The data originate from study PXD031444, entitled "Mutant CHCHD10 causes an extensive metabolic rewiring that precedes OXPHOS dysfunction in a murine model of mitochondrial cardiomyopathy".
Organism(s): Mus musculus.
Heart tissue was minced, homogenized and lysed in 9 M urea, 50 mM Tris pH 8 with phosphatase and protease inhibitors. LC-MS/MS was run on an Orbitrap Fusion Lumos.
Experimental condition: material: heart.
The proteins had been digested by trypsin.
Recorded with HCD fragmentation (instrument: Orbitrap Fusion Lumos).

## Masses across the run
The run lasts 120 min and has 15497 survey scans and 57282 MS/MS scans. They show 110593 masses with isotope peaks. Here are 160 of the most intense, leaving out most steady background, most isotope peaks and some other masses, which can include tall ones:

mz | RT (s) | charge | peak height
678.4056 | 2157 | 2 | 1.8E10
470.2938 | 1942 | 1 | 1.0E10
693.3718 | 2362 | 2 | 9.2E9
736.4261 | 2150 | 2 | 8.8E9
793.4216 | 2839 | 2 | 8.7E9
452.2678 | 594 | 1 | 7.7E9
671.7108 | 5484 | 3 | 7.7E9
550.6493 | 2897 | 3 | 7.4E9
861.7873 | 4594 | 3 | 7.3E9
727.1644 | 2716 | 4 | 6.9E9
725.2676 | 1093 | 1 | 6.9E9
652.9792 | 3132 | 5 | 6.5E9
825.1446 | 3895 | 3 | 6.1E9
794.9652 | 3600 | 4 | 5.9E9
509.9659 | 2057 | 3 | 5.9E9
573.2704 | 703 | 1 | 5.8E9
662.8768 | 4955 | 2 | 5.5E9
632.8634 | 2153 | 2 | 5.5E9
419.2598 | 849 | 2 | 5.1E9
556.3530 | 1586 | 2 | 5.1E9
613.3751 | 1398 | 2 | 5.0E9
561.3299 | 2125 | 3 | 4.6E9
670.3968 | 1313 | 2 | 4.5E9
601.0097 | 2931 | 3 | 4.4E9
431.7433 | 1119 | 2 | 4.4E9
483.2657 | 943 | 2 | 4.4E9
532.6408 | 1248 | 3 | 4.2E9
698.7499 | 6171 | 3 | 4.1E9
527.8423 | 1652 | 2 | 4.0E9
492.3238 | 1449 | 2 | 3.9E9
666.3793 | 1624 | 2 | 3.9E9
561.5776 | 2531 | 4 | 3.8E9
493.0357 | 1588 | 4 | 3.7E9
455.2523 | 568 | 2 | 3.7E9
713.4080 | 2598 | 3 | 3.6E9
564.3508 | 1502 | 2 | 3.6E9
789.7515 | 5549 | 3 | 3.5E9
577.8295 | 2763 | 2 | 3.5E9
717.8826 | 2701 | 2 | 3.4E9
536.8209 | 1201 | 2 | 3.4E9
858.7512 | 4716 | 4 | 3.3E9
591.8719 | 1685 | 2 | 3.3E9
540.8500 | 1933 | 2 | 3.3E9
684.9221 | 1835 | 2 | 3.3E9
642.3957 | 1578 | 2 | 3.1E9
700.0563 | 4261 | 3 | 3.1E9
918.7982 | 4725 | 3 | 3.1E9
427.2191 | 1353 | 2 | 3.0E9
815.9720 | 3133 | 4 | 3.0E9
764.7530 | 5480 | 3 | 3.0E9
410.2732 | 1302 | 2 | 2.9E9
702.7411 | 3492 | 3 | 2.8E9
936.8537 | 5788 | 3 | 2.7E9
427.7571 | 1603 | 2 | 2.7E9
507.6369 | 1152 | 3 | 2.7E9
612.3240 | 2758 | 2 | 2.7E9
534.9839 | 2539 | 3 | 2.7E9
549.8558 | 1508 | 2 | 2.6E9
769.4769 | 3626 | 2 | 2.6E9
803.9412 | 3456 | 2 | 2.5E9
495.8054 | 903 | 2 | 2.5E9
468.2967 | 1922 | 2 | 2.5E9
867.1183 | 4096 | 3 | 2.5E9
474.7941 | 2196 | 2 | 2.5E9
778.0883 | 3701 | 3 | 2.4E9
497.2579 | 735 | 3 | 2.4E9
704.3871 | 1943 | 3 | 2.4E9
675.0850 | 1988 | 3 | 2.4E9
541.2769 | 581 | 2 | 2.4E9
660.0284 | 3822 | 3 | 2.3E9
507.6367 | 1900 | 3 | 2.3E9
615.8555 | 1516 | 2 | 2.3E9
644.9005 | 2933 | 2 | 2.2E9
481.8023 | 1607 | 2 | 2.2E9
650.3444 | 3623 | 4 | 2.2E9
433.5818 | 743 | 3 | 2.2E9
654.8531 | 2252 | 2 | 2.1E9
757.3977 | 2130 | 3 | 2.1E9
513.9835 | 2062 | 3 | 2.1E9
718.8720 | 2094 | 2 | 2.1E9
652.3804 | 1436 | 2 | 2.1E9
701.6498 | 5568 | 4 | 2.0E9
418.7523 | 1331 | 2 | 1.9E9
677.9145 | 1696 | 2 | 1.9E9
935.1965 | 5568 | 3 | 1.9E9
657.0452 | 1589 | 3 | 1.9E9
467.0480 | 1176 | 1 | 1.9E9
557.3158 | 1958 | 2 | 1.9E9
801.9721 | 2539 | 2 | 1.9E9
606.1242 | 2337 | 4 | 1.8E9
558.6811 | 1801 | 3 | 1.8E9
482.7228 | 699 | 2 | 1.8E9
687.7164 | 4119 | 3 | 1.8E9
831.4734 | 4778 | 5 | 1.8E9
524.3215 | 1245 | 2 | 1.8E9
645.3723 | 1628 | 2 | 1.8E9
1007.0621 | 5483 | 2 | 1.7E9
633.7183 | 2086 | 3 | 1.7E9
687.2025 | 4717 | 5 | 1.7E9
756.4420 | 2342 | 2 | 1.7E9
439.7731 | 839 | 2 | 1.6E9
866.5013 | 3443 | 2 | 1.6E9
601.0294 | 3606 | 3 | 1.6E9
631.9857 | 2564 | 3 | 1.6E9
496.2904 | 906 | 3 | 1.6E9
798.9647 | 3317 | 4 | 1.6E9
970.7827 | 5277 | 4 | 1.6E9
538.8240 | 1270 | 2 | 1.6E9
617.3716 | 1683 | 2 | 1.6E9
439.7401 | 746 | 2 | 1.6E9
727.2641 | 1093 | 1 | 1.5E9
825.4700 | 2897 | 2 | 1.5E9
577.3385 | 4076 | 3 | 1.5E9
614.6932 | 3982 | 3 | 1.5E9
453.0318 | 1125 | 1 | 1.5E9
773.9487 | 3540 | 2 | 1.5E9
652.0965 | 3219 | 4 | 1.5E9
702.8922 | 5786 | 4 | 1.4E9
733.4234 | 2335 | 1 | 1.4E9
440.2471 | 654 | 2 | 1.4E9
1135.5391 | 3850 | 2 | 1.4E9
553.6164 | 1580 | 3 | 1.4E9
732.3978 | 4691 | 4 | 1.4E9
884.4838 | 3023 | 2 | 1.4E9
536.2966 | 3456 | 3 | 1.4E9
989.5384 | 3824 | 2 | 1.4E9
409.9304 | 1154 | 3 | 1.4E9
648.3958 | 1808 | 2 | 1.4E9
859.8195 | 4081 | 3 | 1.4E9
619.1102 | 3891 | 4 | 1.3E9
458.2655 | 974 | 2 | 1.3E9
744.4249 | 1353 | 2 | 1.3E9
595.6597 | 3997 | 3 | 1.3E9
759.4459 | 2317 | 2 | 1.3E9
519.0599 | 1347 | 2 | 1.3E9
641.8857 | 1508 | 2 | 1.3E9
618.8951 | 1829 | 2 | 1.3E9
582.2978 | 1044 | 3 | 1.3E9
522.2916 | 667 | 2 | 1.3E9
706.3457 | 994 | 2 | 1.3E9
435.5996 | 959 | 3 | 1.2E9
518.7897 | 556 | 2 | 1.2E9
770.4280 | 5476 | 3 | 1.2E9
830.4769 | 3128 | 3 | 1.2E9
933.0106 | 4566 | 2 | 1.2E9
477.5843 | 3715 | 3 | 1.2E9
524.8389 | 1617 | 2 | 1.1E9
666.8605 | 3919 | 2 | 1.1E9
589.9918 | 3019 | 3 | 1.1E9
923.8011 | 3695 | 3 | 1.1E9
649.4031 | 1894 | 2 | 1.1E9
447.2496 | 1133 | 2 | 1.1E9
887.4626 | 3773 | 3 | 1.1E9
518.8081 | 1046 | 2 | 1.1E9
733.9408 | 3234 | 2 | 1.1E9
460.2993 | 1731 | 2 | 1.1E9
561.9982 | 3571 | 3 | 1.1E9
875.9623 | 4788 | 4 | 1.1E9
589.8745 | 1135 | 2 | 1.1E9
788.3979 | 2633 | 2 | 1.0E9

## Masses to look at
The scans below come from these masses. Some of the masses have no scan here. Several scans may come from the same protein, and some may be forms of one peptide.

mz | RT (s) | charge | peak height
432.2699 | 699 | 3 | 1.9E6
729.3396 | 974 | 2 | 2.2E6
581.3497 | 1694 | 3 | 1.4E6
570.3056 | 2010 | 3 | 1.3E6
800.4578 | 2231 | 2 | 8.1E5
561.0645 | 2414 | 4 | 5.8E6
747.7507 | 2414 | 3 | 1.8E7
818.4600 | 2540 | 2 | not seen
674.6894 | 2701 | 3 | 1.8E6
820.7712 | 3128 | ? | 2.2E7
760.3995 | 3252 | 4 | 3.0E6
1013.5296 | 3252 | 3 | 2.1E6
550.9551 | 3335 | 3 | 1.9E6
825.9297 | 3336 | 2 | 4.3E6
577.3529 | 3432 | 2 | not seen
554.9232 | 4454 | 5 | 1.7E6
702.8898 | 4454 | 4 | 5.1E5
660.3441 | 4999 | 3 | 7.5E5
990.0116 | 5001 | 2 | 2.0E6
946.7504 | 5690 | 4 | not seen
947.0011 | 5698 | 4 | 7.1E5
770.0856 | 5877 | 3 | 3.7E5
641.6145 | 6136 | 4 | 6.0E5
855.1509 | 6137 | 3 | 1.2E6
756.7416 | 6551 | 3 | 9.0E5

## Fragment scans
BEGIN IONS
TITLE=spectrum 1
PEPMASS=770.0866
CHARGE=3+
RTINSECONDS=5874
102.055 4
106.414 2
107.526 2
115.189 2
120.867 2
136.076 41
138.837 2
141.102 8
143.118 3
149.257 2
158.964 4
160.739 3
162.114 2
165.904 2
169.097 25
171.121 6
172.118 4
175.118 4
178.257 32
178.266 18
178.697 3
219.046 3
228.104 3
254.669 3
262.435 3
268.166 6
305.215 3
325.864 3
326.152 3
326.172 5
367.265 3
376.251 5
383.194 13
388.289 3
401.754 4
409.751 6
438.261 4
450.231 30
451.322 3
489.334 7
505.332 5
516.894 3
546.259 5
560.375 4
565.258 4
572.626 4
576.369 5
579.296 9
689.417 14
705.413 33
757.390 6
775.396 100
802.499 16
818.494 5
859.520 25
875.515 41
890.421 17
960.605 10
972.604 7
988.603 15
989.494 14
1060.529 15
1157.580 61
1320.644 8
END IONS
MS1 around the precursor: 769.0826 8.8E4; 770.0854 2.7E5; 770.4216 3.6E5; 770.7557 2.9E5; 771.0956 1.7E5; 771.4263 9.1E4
Top hit: [TMTpro]-AVTELGRSDAEYFNK[TMTpro]
Posterior probability: 0.50
Close rivals: something else (0.50)
Explained peaks: Imm-E (102.055), Imm-Y (136.076), whole tag (305.215), b1 (376.251), y1 (451.322), b3 (576.369), b4 (705.413), b5 (818.494), b6 (875.515)

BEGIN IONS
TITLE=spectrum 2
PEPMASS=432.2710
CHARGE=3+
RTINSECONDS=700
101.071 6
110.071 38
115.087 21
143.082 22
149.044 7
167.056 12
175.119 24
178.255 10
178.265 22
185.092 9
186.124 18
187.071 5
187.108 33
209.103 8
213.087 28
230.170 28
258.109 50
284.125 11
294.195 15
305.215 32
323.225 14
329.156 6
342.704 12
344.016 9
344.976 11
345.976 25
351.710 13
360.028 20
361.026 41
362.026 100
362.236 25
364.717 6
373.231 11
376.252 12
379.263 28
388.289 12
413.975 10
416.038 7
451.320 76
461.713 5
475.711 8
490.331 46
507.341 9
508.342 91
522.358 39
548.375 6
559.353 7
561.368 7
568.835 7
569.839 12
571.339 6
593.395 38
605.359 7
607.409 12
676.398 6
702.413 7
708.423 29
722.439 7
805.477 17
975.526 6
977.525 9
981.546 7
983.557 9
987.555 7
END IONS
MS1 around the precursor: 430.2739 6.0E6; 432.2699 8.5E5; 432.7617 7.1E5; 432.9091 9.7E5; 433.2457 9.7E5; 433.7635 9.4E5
Top hit: GK[TMTpro]PDAAK[TMTpro]
Posterior probability: 0.98
Close rivals: none found
Explained peaks: internal-DAA (258.109), internal-PDA (284.125), b3++ (294.195), whole tag (305.215), b4-H2O++ (342.704), b4++ (351.710), y1 (451.320), b2 (490.331), y2 (522.358), y3 (593.395), b4 (702.413), y4 (708.423), y5 (805.477)

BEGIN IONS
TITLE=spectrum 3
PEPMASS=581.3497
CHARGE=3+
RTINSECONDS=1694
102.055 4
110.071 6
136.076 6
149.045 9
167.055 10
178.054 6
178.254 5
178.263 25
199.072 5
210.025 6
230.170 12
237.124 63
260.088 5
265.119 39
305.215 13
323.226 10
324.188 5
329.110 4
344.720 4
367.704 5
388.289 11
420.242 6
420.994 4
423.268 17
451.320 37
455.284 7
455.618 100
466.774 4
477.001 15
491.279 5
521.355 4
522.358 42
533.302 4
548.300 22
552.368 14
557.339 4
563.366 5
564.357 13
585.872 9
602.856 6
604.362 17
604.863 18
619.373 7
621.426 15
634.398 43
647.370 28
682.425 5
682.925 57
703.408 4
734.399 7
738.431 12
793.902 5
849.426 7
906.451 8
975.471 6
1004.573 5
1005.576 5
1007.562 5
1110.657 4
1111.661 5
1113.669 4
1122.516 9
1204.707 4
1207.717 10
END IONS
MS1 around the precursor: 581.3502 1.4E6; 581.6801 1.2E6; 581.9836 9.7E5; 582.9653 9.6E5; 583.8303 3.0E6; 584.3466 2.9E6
Top hit: TYIPPK[TMTpro]GETK[TMTpro]
Posterior probability: 0.99
Close rivals: none found
Explained peaks: Imm-E (102.055), Imm-Y (136.076), a2 (237.124), b2 (265.119), whole tag (305.215), y1 (451.320), y7+++ (455.618), y2 (552.368), y5++ (585.872), internal-K[TMTpro]GE (619.373), y6++ (634.398), y7++ (682.925), y4 (738.431)

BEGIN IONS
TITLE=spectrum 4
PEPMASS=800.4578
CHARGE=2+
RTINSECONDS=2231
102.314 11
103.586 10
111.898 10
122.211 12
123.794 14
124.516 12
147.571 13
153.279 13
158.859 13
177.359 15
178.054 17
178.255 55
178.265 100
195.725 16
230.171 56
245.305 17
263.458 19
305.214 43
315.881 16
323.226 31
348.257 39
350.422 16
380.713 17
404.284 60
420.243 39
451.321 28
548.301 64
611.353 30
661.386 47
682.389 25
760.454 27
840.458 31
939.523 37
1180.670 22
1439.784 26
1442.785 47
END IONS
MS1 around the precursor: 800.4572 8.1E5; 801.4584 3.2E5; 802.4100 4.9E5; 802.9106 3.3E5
Top hit: [TMTpro]-DGAIVGTAC[Carbamidomethyl]K[TMTpro]
Posterior probability: 0.99
Close rivals: none found
Explained peaks: whole tag (305.214), b1 (420.243), y1 (451.321), b3 (548.301), y2 (611.353), b4 (661.386), y3 (682.389), b5 (760.454), y5 (840.458), y6 (939.523), y9 (1180.670)

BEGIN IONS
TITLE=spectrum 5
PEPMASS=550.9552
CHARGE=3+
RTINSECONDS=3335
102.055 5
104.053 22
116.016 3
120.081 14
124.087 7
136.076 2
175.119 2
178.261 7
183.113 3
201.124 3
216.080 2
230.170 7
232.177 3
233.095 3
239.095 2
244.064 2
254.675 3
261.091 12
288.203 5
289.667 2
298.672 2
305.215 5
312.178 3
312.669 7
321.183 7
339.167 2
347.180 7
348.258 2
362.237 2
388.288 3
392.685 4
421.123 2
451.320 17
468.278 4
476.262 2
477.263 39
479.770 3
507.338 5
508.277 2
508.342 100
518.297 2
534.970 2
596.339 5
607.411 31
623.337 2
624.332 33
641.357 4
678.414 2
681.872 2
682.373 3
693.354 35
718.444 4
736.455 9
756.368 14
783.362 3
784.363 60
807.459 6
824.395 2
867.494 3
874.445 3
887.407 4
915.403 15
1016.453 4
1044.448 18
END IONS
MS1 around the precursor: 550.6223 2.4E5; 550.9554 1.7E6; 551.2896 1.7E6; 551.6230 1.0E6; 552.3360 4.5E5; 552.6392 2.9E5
Top hit: [TMTpro]-GDFC[Carbamidomethyl]MEVGK[TMTpro]
Posterior probability: 0.99
Close rivals: none found
Explained peaks: Imm-E (102.055), Imm-M (104.053), Imm-F (120.081), internal-ME-CO (233.095), y2++ (254.675), internal-ME (261.091), whole tag (305.215), b1 (362.237), internal-C[Carbamidomethyl]ME (421.123), y1 (451.320), b2 (477.263), y2 (508.342), a3 (596.339), y3 (607.411), b3 (624.332), y4-H2O (718.444), y4 (736.455), a4 (756.368), b4 (784.363), y5 (867.494), a5 (887.407), b5 (915.403), a6 (1016.453), b6 (1044.448)

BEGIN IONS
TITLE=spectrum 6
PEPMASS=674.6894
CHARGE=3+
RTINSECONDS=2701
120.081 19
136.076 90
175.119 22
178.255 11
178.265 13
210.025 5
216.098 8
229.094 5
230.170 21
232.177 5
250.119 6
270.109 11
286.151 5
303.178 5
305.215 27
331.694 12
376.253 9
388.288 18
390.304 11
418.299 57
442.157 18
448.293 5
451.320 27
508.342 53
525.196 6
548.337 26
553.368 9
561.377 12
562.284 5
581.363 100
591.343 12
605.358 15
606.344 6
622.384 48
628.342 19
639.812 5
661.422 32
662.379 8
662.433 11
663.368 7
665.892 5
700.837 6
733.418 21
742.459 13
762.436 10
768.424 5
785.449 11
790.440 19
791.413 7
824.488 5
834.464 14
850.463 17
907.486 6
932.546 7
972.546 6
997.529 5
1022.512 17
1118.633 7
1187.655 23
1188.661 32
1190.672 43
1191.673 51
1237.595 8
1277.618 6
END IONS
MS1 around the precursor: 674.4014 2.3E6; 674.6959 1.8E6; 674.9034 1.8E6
Top hit: [TMTpro]-IYPGDGDTNYNGK[TMTpro]
Posterior probability: 0.99
Close rivals: none found
Explained peaks: Imm-Y (136.076), internal-TN (216.098), internal-PGD (270.109), whole tag (305.215), a1 (390.304), b1 (418.299), internal-PGDGD (442.157), y1 (451.320), y2 (508.342), a2 (553.368), b2 (581.363), y3-NH3 (605.358), y3 (622.384), y4-NH3 (768.424), y4 (785.449), b5 (850.463), b6 (907.486), b7 (1022.512), b9 (1237.595)

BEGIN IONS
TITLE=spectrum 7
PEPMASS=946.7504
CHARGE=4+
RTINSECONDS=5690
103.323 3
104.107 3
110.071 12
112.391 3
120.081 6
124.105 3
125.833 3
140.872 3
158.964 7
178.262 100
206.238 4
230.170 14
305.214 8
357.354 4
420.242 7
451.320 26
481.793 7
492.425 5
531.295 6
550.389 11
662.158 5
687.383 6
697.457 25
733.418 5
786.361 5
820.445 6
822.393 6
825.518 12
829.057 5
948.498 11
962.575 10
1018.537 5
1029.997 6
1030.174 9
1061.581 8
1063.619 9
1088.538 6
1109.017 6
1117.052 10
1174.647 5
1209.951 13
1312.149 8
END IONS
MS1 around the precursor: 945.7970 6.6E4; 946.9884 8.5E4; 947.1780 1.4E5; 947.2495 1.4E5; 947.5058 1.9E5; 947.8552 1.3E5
Top hit: [TMTpro]-DWTDYDEK[TMTpro]AQESVGIFEVTHQFVK[TMTpro]
Posterior probability: 0.90
Close rivals: none found
Explained peaks: Imm-H (110.071), Imm-F (120.081), whole tag (305.214), b1 (420.242), y1 (451.320), y5++ (481.793), y2 (550.389), y3 (697.457), b4 (822.393), y4 (825.518), y5 (962.575), b12-H2O++ (1029.997), y6 (1063.619), b13++ (1088.538), b14++ (1117.052)

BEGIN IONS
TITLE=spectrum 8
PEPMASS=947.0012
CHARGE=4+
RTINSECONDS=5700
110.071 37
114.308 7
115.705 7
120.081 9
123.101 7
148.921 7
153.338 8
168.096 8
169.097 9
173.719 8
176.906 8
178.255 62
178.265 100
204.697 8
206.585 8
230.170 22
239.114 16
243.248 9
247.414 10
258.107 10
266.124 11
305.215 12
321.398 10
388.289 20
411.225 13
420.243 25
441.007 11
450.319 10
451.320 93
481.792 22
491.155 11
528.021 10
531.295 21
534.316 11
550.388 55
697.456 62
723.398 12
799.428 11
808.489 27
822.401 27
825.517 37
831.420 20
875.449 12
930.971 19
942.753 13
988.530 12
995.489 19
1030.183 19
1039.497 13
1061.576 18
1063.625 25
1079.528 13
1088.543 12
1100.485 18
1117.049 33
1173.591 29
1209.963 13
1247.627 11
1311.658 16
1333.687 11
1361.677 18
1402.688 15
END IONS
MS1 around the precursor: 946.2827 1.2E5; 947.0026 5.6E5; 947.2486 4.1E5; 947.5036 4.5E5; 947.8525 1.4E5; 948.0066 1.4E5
Top hit: [TMTpro]-DWTDYDEK[TMTpro]AQESVGIFEVTHQFVK[TMTpro] at M+1
Posterior probability: 0.99
Close rivals: none found
Explained peaks: Imm-H (110.071), Imm-F (120.081), internal-TH (239.114), internal-QE (258.107), internal-HQ (266.124), whole tag (305.215), b1 (420.243), y1 (451.320), y5++ (481.792), y2 (550.388), y3 (697.456), y4-NH3 (808.489), b4 (822.401), y4 (825.517), b8++ (831.420), b10++ (930.971), b11++ (995.489), y6 (1063.625), b13-H2O++ (1079.528), b13++ (1088.543), b6 (1100.485), b14++ (1117.049), b15++ (1173.591), b17++ (1311.658), b19-H2O++ (1402.688)

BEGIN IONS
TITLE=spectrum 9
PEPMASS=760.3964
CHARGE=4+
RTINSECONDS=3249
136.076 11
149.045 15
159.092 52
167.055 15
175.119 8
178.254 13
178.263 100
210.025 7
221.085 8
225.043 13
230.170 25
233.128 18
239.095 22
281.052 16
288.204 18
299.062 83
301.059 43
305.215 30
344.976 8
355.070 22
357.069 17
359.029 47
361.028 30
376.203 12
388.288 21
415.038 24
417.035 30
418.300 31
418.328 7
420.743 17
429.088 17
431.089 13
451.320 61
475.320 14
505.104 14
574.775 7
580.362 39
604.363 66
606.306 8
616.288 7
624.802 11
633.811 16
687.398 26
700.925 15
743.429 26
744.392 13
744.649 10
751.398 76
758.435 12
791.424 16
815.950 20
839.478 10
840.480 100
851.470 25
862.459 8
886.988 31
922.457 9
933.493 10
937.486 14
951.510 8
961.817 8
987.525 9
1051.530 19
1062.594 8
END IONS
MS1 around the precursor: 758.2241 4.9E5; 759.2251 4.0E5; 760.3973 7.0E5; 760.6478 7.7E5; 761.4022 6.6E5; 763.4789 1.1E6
Top hit: [TMTpro]-LGEM[Oxidation]WNNTAADDK[TMTpro]QPYEK[TMTpro]
Posterior probability: 0.99
Close rivals: none found
Explained peaks: Imm-Y (136.076), Imm-W (159.092), whole tag (305.215), b1 (418.300), y4++ (420.743), y1 (451.320), b2 (475.320), y2 (580.362), b3 (604.363), b4-CH4SO (687.398), y6++ (700.925), y3 (743.429), b4 (751.398), y7++ (758.435), internal-DDK[TMTpro]Q (791.424), y8++ (815.950), y4 (840.480), y9++ (851.470), y10++ (886.988), b5 (937.486), y5-NH3 (951.510), b6-CH4SO (987.525), b6 (1051.530)

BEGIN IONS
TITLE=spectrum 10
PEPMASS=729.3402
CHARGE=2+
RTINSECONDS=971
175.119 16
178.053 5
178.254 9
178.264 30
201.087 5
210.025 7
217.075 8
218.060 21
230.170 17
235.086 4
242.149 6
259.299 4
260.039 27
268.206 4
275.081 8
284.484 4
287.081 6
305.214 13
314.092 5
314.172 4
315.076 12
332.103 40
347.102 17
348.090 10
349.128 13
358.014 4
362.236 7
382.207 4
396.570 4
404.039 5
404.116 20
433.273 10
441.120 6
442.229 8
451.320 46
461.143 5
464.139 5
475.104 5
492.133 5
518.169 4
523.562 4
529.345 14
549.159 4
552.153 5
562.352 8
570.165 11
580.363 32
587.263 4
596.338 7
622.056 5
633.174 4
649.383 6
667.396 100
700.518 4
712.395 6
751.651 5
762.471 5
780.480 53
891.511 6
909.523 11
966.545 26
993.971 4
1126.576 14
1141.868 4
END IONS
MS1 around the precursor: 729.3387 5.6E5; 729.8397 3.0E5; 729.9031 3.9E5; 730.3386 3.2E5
Top hit: C[Carbamidomethyl]GNC[Carbamidomethyl]GEISEK[TMTpro]
Posterior probability: 0.99
Close rivals: none found
Explained peaks: b2 (218.060), internal-NC[Carbamidomethyl] (275.081), whole tag (305.214), b3-H2O (314.092), b3-NH3 (315.076), b3 (332.103), internal-C[Carbamidomethyl]GE (347.102), y1 (451.320), internal-NC[Carbamidomethyl]GE (461.143), a4 (464.139), b4-NH3 (475.104), b4 (492.133), b5 (549.159), y2-H2O (562.352), y2 (580.363), y3-H2O (649.383), y3 (667.396), y4-H2O (762.471), y4 (780.480), y5-H2O (891.511), y5 (909.523), y6 (966.545), y7 (1126.576)

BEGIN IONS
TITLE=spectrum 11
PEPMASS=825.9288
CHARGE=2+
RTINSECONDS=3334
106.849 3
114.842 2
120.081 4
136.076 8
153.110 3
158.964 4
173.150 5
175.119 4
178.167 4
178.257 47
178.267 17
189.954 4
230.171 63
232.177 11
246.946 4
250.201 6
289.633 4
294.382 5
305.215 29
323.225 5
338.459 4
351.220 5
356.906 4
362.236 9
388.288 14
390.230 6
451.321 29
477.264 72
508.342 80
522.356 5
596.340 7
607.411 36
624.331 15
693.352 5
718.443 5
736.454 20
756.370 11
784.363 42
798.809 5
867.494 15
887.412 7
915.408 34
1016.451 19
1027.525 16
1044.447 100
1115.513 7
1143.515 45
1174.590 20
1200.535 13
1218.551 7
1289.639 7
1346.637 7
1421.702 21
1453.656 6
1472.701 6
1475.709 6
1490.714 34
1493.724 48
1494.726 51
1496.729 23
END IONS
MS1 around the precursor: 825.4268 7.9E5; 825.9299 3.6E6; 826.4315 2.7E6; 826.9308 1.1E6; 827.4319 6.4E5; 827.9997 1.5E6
Same neutral mass as scan 5, in a different charge state and at about the same time. The peaks in common include that scan's b4, b5, b6, y1, y2, y3, y4 and y5.
Top hit: [TMTpro]-GDFC[Carbamidomethyl]MEVGK[TMTpro]
Posterior probability: 0.99
Close rivals: none found
Explained peaks: Imm-F (120.081), whole tag (305.215), b1 (362.236), y1 (451.321), b2 (477.264), y2 (508.342), a3 (596.340), y3 (607.411), b3 (624.331), y4-H2O (718.443), y4 (736.454), a4 (756.370), b4 (784.363), y5 (867.494), a5 (887.412), b5 (915.408), a6 (1016.451), y6 (1027.525), b6 (1044.447), a7 (1115.513), b7 (1143.515), y7 (1174.590), b8 (1200.535)

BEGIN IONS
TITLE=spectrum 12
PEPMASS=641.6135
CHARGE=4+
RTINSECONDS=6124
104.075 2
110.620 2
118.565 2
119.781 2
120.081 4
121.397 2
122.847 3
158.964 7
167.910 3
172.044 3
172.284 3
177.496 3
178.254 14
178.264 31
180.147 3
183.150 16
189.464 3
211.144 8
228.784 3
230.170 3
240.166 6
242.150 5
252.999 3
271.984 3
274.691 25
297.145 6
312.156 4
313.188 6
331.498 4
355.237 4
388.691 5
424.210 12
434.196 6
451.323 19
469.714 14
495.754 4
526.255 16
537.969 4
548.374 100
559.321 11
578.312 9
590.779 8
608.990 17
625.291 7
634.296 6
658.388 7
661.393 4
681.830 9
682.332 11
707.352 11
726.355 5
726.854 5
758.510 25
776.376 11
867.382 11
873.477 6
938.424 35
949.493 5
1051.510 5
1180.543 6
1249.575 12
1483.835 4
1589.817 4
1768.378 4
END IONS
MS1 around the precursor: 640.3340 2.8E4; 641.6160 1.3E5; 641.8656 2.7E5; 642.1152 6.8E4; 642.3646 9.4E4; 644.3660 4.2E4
Top hit: [TMTpro]-GTDEC[Carbamidomethyl]AIESIAVAAIPIPK[TMTpro]
Posterior probability: 0.99
Close rivals: none found
Explained peaks: internal-IP-CO (183.150), internal-IP (211.144), internal-AVA (242.150), y2++ (274.691), internal-AVAA (313.188), internal-IAVA (355.237), y1 (451.323), y2 (548.374), b3 (578.312), b4 (707.352), y4 (758.510), b5 (867.382), b6 (938.424), b7 (1051.510), b8 (1180.543), b9-H2O (1249.575)

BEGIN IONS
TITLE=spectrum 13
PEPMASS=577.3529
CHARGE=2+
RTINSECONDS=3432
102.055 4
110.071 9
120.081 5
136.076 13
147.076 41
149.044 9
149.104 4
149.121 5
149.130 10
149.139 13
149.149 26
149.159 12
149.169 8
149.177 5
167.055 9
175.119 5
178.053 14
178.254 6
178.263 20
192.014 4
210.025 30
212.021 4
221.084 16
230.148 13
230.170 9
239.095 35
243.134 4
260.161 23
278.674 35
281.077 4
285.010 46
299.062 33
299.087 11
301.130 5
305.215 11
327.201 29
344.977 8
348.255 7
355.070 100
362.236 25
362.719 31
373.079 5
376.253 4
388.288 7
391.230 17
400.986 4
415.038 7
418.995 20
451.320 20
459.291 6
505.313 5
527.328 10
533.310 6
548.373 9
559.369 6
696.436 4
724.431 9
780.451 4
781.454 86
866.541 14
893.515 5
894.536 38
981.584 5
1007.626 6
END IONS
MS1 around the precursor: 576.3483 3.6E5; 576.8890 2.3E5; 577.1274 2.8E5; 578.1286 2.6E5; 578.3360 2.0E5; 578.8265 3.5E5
Top hit: [TMTpro]-GPPPAGLLQ
Posterior probability: 0.90
Close rivals: none found
Explained peaks: y1 (147.076), y2-NH3 (243.134), y2 (260.161), whole tag (305.215), b1 (362.236), b2 (459.291), internal-PPPAGL (533.310), a5 (696.436), b5 (724.431), b6 (781.454), a7 (866.541), b7 (894.536), b8 (1007.626)

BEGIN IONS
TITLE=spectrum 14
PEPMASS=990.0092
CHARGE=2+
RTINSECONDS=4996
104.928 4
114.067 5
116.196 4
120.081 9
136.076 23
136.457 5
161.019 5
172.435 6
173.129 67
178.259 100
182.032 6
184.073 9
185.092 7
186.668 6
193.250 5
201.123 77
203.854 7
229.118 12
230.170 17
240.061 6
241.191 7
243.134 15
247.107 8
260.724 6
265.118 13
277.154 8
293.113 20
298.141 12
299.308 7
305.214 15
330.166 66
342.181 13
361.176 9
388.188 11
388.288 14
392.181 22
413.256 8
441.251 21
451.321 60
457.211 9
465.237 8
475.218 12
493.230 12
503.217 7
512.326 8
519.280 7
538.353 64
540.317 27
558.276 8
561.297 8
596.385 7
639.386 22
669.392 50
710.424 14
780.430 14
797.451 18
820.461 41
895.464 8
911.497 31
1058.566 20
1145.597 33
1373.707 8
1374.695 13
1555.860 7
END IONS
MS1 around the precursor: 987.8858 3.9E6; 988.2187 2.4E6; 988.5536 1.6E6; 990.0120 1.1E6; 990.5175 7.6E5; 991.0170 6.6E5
Top hit: SLEYLDLSFNQMSK[TMTpro]
Posterior probability: 0.99
Close rivals: none found
Explained peaks: Imm-F (120.081), Imm-Y (136.076), a2 (173.129), b2 (201.123), internal-LD (229.118), internal-LE (243.134), internal-EY-CO (265.118), internal-YL (277.154), internal-EY (293.113), whole tag (305.214), b3 (330.166), internal-YLD (392.181), y1 (451.321), a4 (465.237), b4-H2O (475.218), b4 (493.230), internal-LEYL (519.280), y2 (538.353), y3 (669.392), y4-NH3 (780.430), y4 (797.451), y5 (911.497), y6 (1058.566), y7 (1145.597), y9 (1373.707)

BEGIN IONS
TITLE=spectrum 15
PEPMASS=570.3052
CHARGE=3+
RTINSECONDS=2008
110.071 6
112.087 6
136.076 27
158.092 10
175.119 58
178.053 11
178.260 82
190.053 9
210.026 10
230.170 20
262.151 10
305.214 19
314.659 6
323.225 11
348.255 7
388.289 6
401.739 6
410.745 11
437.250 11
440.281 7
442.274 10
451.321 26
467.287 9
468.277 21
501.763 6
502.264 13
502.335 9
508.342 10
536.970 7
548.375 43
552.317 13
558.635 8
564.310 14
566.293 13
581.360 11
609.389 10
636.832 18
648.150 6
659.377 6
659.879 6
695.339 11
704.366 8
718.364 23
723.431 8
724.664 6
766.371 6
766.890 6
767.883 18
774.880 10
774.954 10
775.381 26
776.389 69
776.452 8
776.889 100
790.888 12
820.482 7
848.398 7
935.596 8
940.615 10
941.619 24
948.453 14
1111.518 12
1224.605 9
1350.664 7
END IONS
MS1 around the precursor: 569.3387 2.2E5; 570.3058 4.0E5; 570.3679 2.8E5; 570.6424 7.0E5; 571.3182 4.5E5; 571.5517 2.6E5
Top hit: [TMTpro]-YIYNREEYVR
Posterior probability: 0.99
Close rivals: none found
Explained peaks: Imm-R-NH3 (112.087), Imm-Y (136.076), y1-NH3 (158.092), y1 (175.119), whole tag (305.214), y3 (437.250), a1 (440.281), b1 (468.277), y4 (566.293), b2 (581.360), b7++ (636.832), y5 (695.339), b8++ (718.364), y7-NH3 (948.453), y8-NH3 (1111.518), y9-NH3 (1224.605)

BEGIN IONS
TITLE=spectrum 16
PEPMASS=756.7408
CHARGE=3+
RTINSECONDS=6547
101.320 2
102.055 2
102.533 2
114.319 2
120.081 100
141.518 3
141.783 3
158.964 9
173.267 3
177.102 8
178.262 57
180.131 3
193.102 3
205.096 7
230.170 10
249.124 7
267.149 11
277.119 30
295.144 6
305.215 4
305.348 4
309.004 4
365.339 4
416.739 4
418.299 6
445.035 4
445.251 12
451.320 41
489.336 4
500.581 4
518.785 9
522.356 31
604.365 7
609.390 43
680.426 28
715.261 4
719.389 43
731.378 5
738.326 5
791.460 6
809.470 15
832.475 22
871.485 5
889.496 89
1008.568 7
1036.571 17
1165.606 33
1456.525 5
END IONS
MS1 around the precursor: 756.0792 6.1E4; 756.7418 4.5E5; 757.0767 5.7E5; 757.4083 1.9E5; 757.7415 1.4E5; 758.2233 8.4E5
Top hit: [TMTpro]-LADDLGFEFFEASAK[TMTpro]
Posterior probability: 0.99
Close rivals: none found
Explained peaks: Imm-E (102.055), Imm-F (120.081), internal-GF-CO (177.102), internal-GF (205.096), internal-FE-CO (249.124), internal-FF-CO (267.149), internal-FE (277.119), internal-FF (295.144), whole tag (305.215), b1 (418.299), y1 (451.320), b2 (489.336), y2 (522.356), b3 (604.365), y3 (609.390), y4 (680.426), b4 (719.389), y5-H2O (791.460), y5 (809.470), b5 (832.475), b6-H2O (871.485), b6 (889.496), a7 (1008.568), b7 (1036.571), b8 (1165.606)

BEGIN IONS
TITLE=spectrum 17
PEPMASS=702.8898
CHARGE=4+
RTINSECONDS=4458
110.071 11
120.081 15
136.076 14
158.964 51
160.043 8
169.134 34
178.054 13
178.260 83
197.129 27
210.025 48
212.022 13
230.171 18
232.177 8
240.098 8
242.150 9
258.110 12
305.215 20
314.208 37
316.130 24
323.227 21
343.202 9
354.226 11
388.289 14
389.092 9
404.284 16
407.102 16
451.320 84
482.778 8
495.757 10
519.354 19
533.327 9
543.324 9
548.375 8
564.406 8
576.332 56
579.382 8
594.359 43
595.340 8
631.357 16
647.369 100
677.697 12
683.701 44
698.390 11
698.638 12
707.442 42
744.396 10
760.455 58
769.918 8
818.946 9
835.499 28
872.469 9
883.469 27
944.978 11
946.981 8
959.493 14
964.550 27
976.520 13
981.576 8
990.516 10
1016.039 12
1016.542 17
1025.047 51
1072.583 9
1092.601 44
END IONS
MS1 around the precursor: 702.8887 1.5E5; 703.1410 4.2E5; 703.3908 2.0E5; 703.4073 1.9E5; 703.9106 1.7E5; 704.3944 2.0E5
Top hit: [TMTpro]-VGDAIPSVEVFEGEPGK[TMTpro]K[TMTpro] with a calcium ion in place of two protons (+37.947 Da); the site is not settled
Posterior probability: 0.90
Close rivals: none found
Explained peaks: Imm-F (120.081), whole tag (305.215), b1 (404.284), y1 (451.320), y4++ (519.354), b3 (576.332), y6++ (631.357), b4 (647.369), y13+++ (683.701), precursor-H2O++++ (698.390), precursor-NH3++++ (698.638), b5 (760.455), y9++ (818.946), y10++ (883.469), y12++ (976.520), y13-H2O++ (1016.039), y13-NH3++ (1016.542), y13++ (1025.047), y14-H2O++ (1072.583)

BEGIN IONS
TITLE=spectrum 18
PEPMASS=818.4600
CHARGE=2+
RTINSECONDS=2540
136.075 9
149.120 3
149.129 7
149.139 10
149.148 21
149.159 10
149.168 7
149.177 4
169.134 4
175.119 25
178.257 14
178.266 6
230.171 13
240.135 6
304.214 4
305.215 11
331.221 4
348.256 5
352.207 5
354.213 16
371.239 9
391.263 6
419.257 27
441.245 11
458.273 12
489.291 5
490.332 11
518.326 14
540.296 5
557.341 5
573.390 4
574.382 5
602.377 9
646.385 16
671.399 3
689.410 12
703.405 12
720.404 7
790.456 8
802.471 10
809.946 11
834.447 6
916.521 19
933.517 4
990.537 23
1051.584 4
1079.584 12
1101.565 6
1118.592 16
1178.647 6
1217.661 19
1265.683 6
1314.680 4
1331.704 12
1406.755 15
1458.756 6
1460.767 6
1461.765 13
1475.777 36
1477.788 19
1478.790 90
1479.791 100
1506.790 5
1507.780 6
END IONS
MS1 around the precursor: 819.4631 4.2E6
Top hit: [TMTpro]-NVQGVNYVSPVR
Posterior probability: 0.99
Close rivals: none found
Explained peaks: Imm-Y (136.075), y1 (175.119), whole tag (305.215), y3-NH3 (354.213), y3 (371.239), a1 (391.263), b1 (419.257), y4-NH3 (441.245), y4 (458.273), a2 (490.332), b2 (518.326), y5 (557.341), b3 (646.385), b4 (703.405), y6 (720.404), b5 (802.471), precursor-NH3++ (809.946), y7 (834.447), b6 (916.521), y8 (933.517), y9 (990.537), a7 (1051.584), b7 (1079.584), y10-NH3 (1101.565), y10 (1118.592), b8 (1178.647), y11 (1217.661), b9 (1265.683)

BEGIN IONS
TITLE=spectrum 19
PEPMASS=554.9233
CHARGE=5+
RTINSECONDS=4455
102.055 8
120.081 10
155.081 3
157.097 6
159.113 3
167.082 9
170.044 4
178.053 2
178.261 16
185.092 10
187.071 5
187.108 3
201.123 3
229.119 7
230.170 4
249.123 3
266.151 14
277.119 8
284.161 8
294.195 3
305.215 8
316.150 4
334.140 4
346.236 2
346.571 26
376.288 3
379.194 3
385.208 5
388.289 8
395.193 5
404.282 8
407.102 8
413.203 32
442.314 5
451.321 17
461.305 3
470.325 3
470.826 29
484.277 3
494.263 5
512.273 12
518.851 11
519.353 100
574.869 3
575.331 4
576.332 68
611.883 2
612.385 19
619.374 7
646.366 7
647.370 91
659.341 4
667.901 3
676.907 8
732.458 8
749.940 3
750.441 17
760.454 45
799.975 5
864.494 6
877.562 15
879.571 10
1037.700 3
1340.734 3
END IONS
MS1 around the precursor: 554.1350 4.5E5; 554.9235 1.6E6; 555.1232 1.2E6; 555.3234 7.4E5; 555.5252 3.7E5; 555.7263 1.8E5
Compared with scan 17, the neutral mass is about 37.95 Da lighter. Shared peaks include that scan's b1, b3, b4, b5, y1 and y4++. Shifted by that mass, divided by the ion's charge: that scan's y6++ to 612.385, y9++ to 799.975, y10++ to 864.494.
Top hit: [TMTpro]-VGDAIPSVEVFEGEPGK[TMTpro]K[TMTpro]
Posterior probability: 0.99
Close rivals: none found
Explained peaks: Imm-E (102.055), Imm-F (120.081), internal-PG (155.081), internal-PS-CO (157.097), internal-SV-CO (159.113), internal-PS-H2O (167.082), internal-PS (185.092), internal-DA (187.071), internal-SV (187.108), internal-VE-CO (201.123), internal-VE (229.119), internal-FE-CO (249.123), internal-PSV-H2O (266.151), internal-FE (277.119), internal-PSV (284.161), whole tag (305.215), internal-SVE (316.150), internal-FEG (334.140), y4+++ (346.571), a1 (376.288), b1 (404.282), internal-PSVE (413.203), y2++ (442.314), y1 (451.321), b2 (461.305), y3++ (470.826), internal-PSVEV (512.273), y4++ (519.353), y5-H2O++ (574.869), b3 (576.332), y6++ (612.385), a4 (619.374), b4 (647.370), internal-PSVEVF (659.341), y7-H2O++ (667.901), y7++ (676.907), a5 (732.458), y8++ (750.441), b5 (760.454), y9++ (799.975), y10++ (864.494), y4 (1037.700)

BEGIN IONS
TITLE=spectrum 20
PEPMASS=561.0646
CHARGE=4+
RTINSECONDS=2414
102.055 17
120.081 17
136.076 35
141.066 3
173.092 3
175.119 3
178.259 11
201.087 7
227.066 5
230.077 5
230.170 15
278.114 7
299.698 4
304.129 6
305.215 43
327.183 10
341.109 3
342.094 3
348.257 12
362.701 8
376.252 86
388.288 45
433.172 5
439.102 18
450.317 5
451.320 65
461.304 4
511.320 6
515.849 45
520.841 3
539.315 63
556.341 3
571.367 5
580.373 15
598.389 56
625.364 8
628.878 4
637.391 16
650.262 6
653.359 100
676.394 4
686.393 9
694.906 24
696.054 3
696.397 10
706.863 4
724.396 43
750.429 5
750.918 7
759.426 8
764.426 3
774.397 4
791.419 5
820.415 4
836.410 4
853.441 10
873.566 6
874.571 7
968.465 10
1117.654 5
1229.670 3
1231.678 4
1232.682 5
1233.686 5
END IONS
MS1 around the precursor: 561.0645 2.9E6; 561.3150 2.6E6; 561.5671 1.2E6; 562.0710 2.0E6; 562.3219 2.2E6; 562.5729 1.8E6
Top hit: [TMTpro]-AYNAEDNEK[TMTpro]FK[TMTpro]
Posterior probability: 0.99
Close rivals: none found
Explained peaks: Imm-E (102.055), Imm-F (120.081), Imm-Y (136.076), internal-AE-CO (173.092), internal-AE (201.087), internal-DN (230.077), internal-YN (278.114), y2++ (299.698), whole tag (305.215), a1 (348.257), b1 (376.252), y1 (451.320), a2 (511.320), y3++ (515.849), b2 (539.315), y4-H2O++ (571.367), y4++ (580.373), y2 (598.389), a3 (625.364), y5-NH3++ (628.878), y5++ (637.391), b3 (653.359), internal-NEK[TMTpro] (676.394), y6-NH3++ (686.393), y6++ (694.906), a4 (696.397), b4 (724.396), y7-H2O++ (750.429), y7-NH3++ (750.918), y7++ (759.426), internal-DNEK[TMTpro] (791.419), b5-NH3 (836.410), b5 (853.441), b6 (968.465)

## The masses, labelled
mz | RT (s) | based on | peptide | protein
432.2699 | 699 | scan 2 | GK[TMTpro]PDAAK[TMTpro] | Hmgb1
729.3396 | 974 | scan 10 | C[Carbamidomethyl]GNC[Carbamidomethyl]GEISEK[TMTpro] | Czib
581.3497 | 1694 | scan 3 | TYIPPK[TMTpro]GETK[TMTpro] | Hmgb1
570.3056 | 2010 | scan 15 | [TMTpro]-YIYNREEYVR | H2-Ab1 (or a close relative)
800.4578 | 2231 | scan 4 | [TMTpro]-DGAIVGTAC[Carbamidomethyl]K[TMTpro] | Coro7
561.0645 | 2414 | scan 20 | [TMTpro]-AYNAEDNEK[TMTpro]FK[TMTpro] | Czib
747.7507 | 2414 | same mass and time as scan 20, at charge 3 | [TMTpro]-AYNAEDNEK[TMTpro]FK[TMTpro] | Czib
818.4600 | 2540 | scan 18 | [TMTpro]-NVQGVNYVSPVR | Ctsc
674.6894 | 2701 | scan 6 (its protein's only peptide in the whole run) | [TMTpro]-IYPGDGDTNYNGK[TMTpro] | a variant or close relative of Monoclonal 11D8 anti-human butyrylcholinesterase (BChE) heavy chain (A0A0M4KM70) (rests on one peptide)
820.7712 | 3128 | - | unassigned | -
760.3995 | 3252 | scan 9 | [TMTpro]-LGEM[Oxidation]WNNTAADDK[TMTpro]QPYEK[TMTpro] | Hmgb1
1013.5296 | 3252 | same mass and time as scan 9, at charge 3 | [TMTpro]-LGEM[Oxidation]WNNTAADDK[TMTpro]QPYEK[TMTpro] | Hmgb1
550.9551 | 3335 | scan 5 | [TMTpro]-GDFC[Carbamidomethyl]MEVGK[TMTpro] | Nme3
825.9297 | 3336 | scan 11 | [TMTpro]-GDFC[Carbamidomethyl]MEVGK[TMTpro] | Nme3
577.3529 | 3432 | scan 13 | [TMTpro]-GPPPAGLLQ | H2-Ab1 (or a close relative)
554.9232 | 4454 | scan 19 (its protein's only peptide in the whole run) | [TMTpro]-VGDAIPSVEVFEGEPGK[TMTpro]K[TMTpro] | Prdx5 (rests on one peptide)
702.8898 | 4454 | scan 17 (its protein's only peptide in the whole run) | [TMTpro]-VGDAIPSVEVFEGEPGK[TMTpro]K[TMTpro] with a calcium ion in place of two protons (+37.947 Da) (unlocalised) | Prdx5 (rests on one peptide)
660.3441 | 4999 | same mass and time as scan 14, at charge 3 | SLEYLDLSFNQMSK[TMTpro] | Lum
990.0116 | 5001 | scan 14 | SLEYLDLSFNQMSK[TMTpro] | Lum
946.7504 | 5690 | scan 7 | [TMTpro]-DWTDYDEK[TMTpro]AQESVGIFEVTHQFVK[TMTpro] | Czib
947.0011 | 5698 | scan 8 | [TMTpro]-DWTDYDEK[TMTpro]AQESVGIFEVTHQFVK[TMTpro] at M+1 | Czib
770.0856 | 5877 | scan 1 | [TMTpro]-AVTELGRSDAEYFNK[TMTpro] (uncertain) | a variant or close relative of H2-Ab1, if the peptide is right
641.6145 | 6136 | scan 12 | [TMTpro]-GTDEC[Carbamidomethyl]AIESIAVAAIPIPK[TMTpro] | Ctsc
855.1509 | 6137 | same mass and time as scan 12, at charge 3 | [TMTpro]-GTDEC[Carbamidomethyl]AIESIAVAAIPIPK[TMTpro] | Ctsc
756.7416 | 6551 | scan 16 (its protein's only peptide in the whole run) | [TMTpro]-LADDLGFEFFEASAK[TMTpro] | Rab3d (rests on one peptide)

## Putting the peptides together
- Scans 2, 3 and 9: 3 peptides of High mobility group protein B1 (Hmgb1, P63158). These scans cover residues 77-86, 129-146 and 166-172 of its 215 residues.
- Scans 7, 8, 10 and 20: 3 peptides of CXXC motif containing zinc binding protein (Czib, Q8BHG2). These scans cover residues 33-42, 85-95 and 136-159 of its 160 residues.
- Scans 12 and 18: 2 peptides of Dipeptidyl peptidase 1 (Ctsc, P97821). These scans cover residues 238-249 and 443-461 of its 462 residues.
- Scans 13 and 15: 2 peptides of H-2 class II histocompatibility antigen, A-D beta chain (H2-Ab1, P01921). These scans cover residues 57-66 and 257-265 of its 265 residues. Each could also come from a close relative. Scan 1 may belong here too.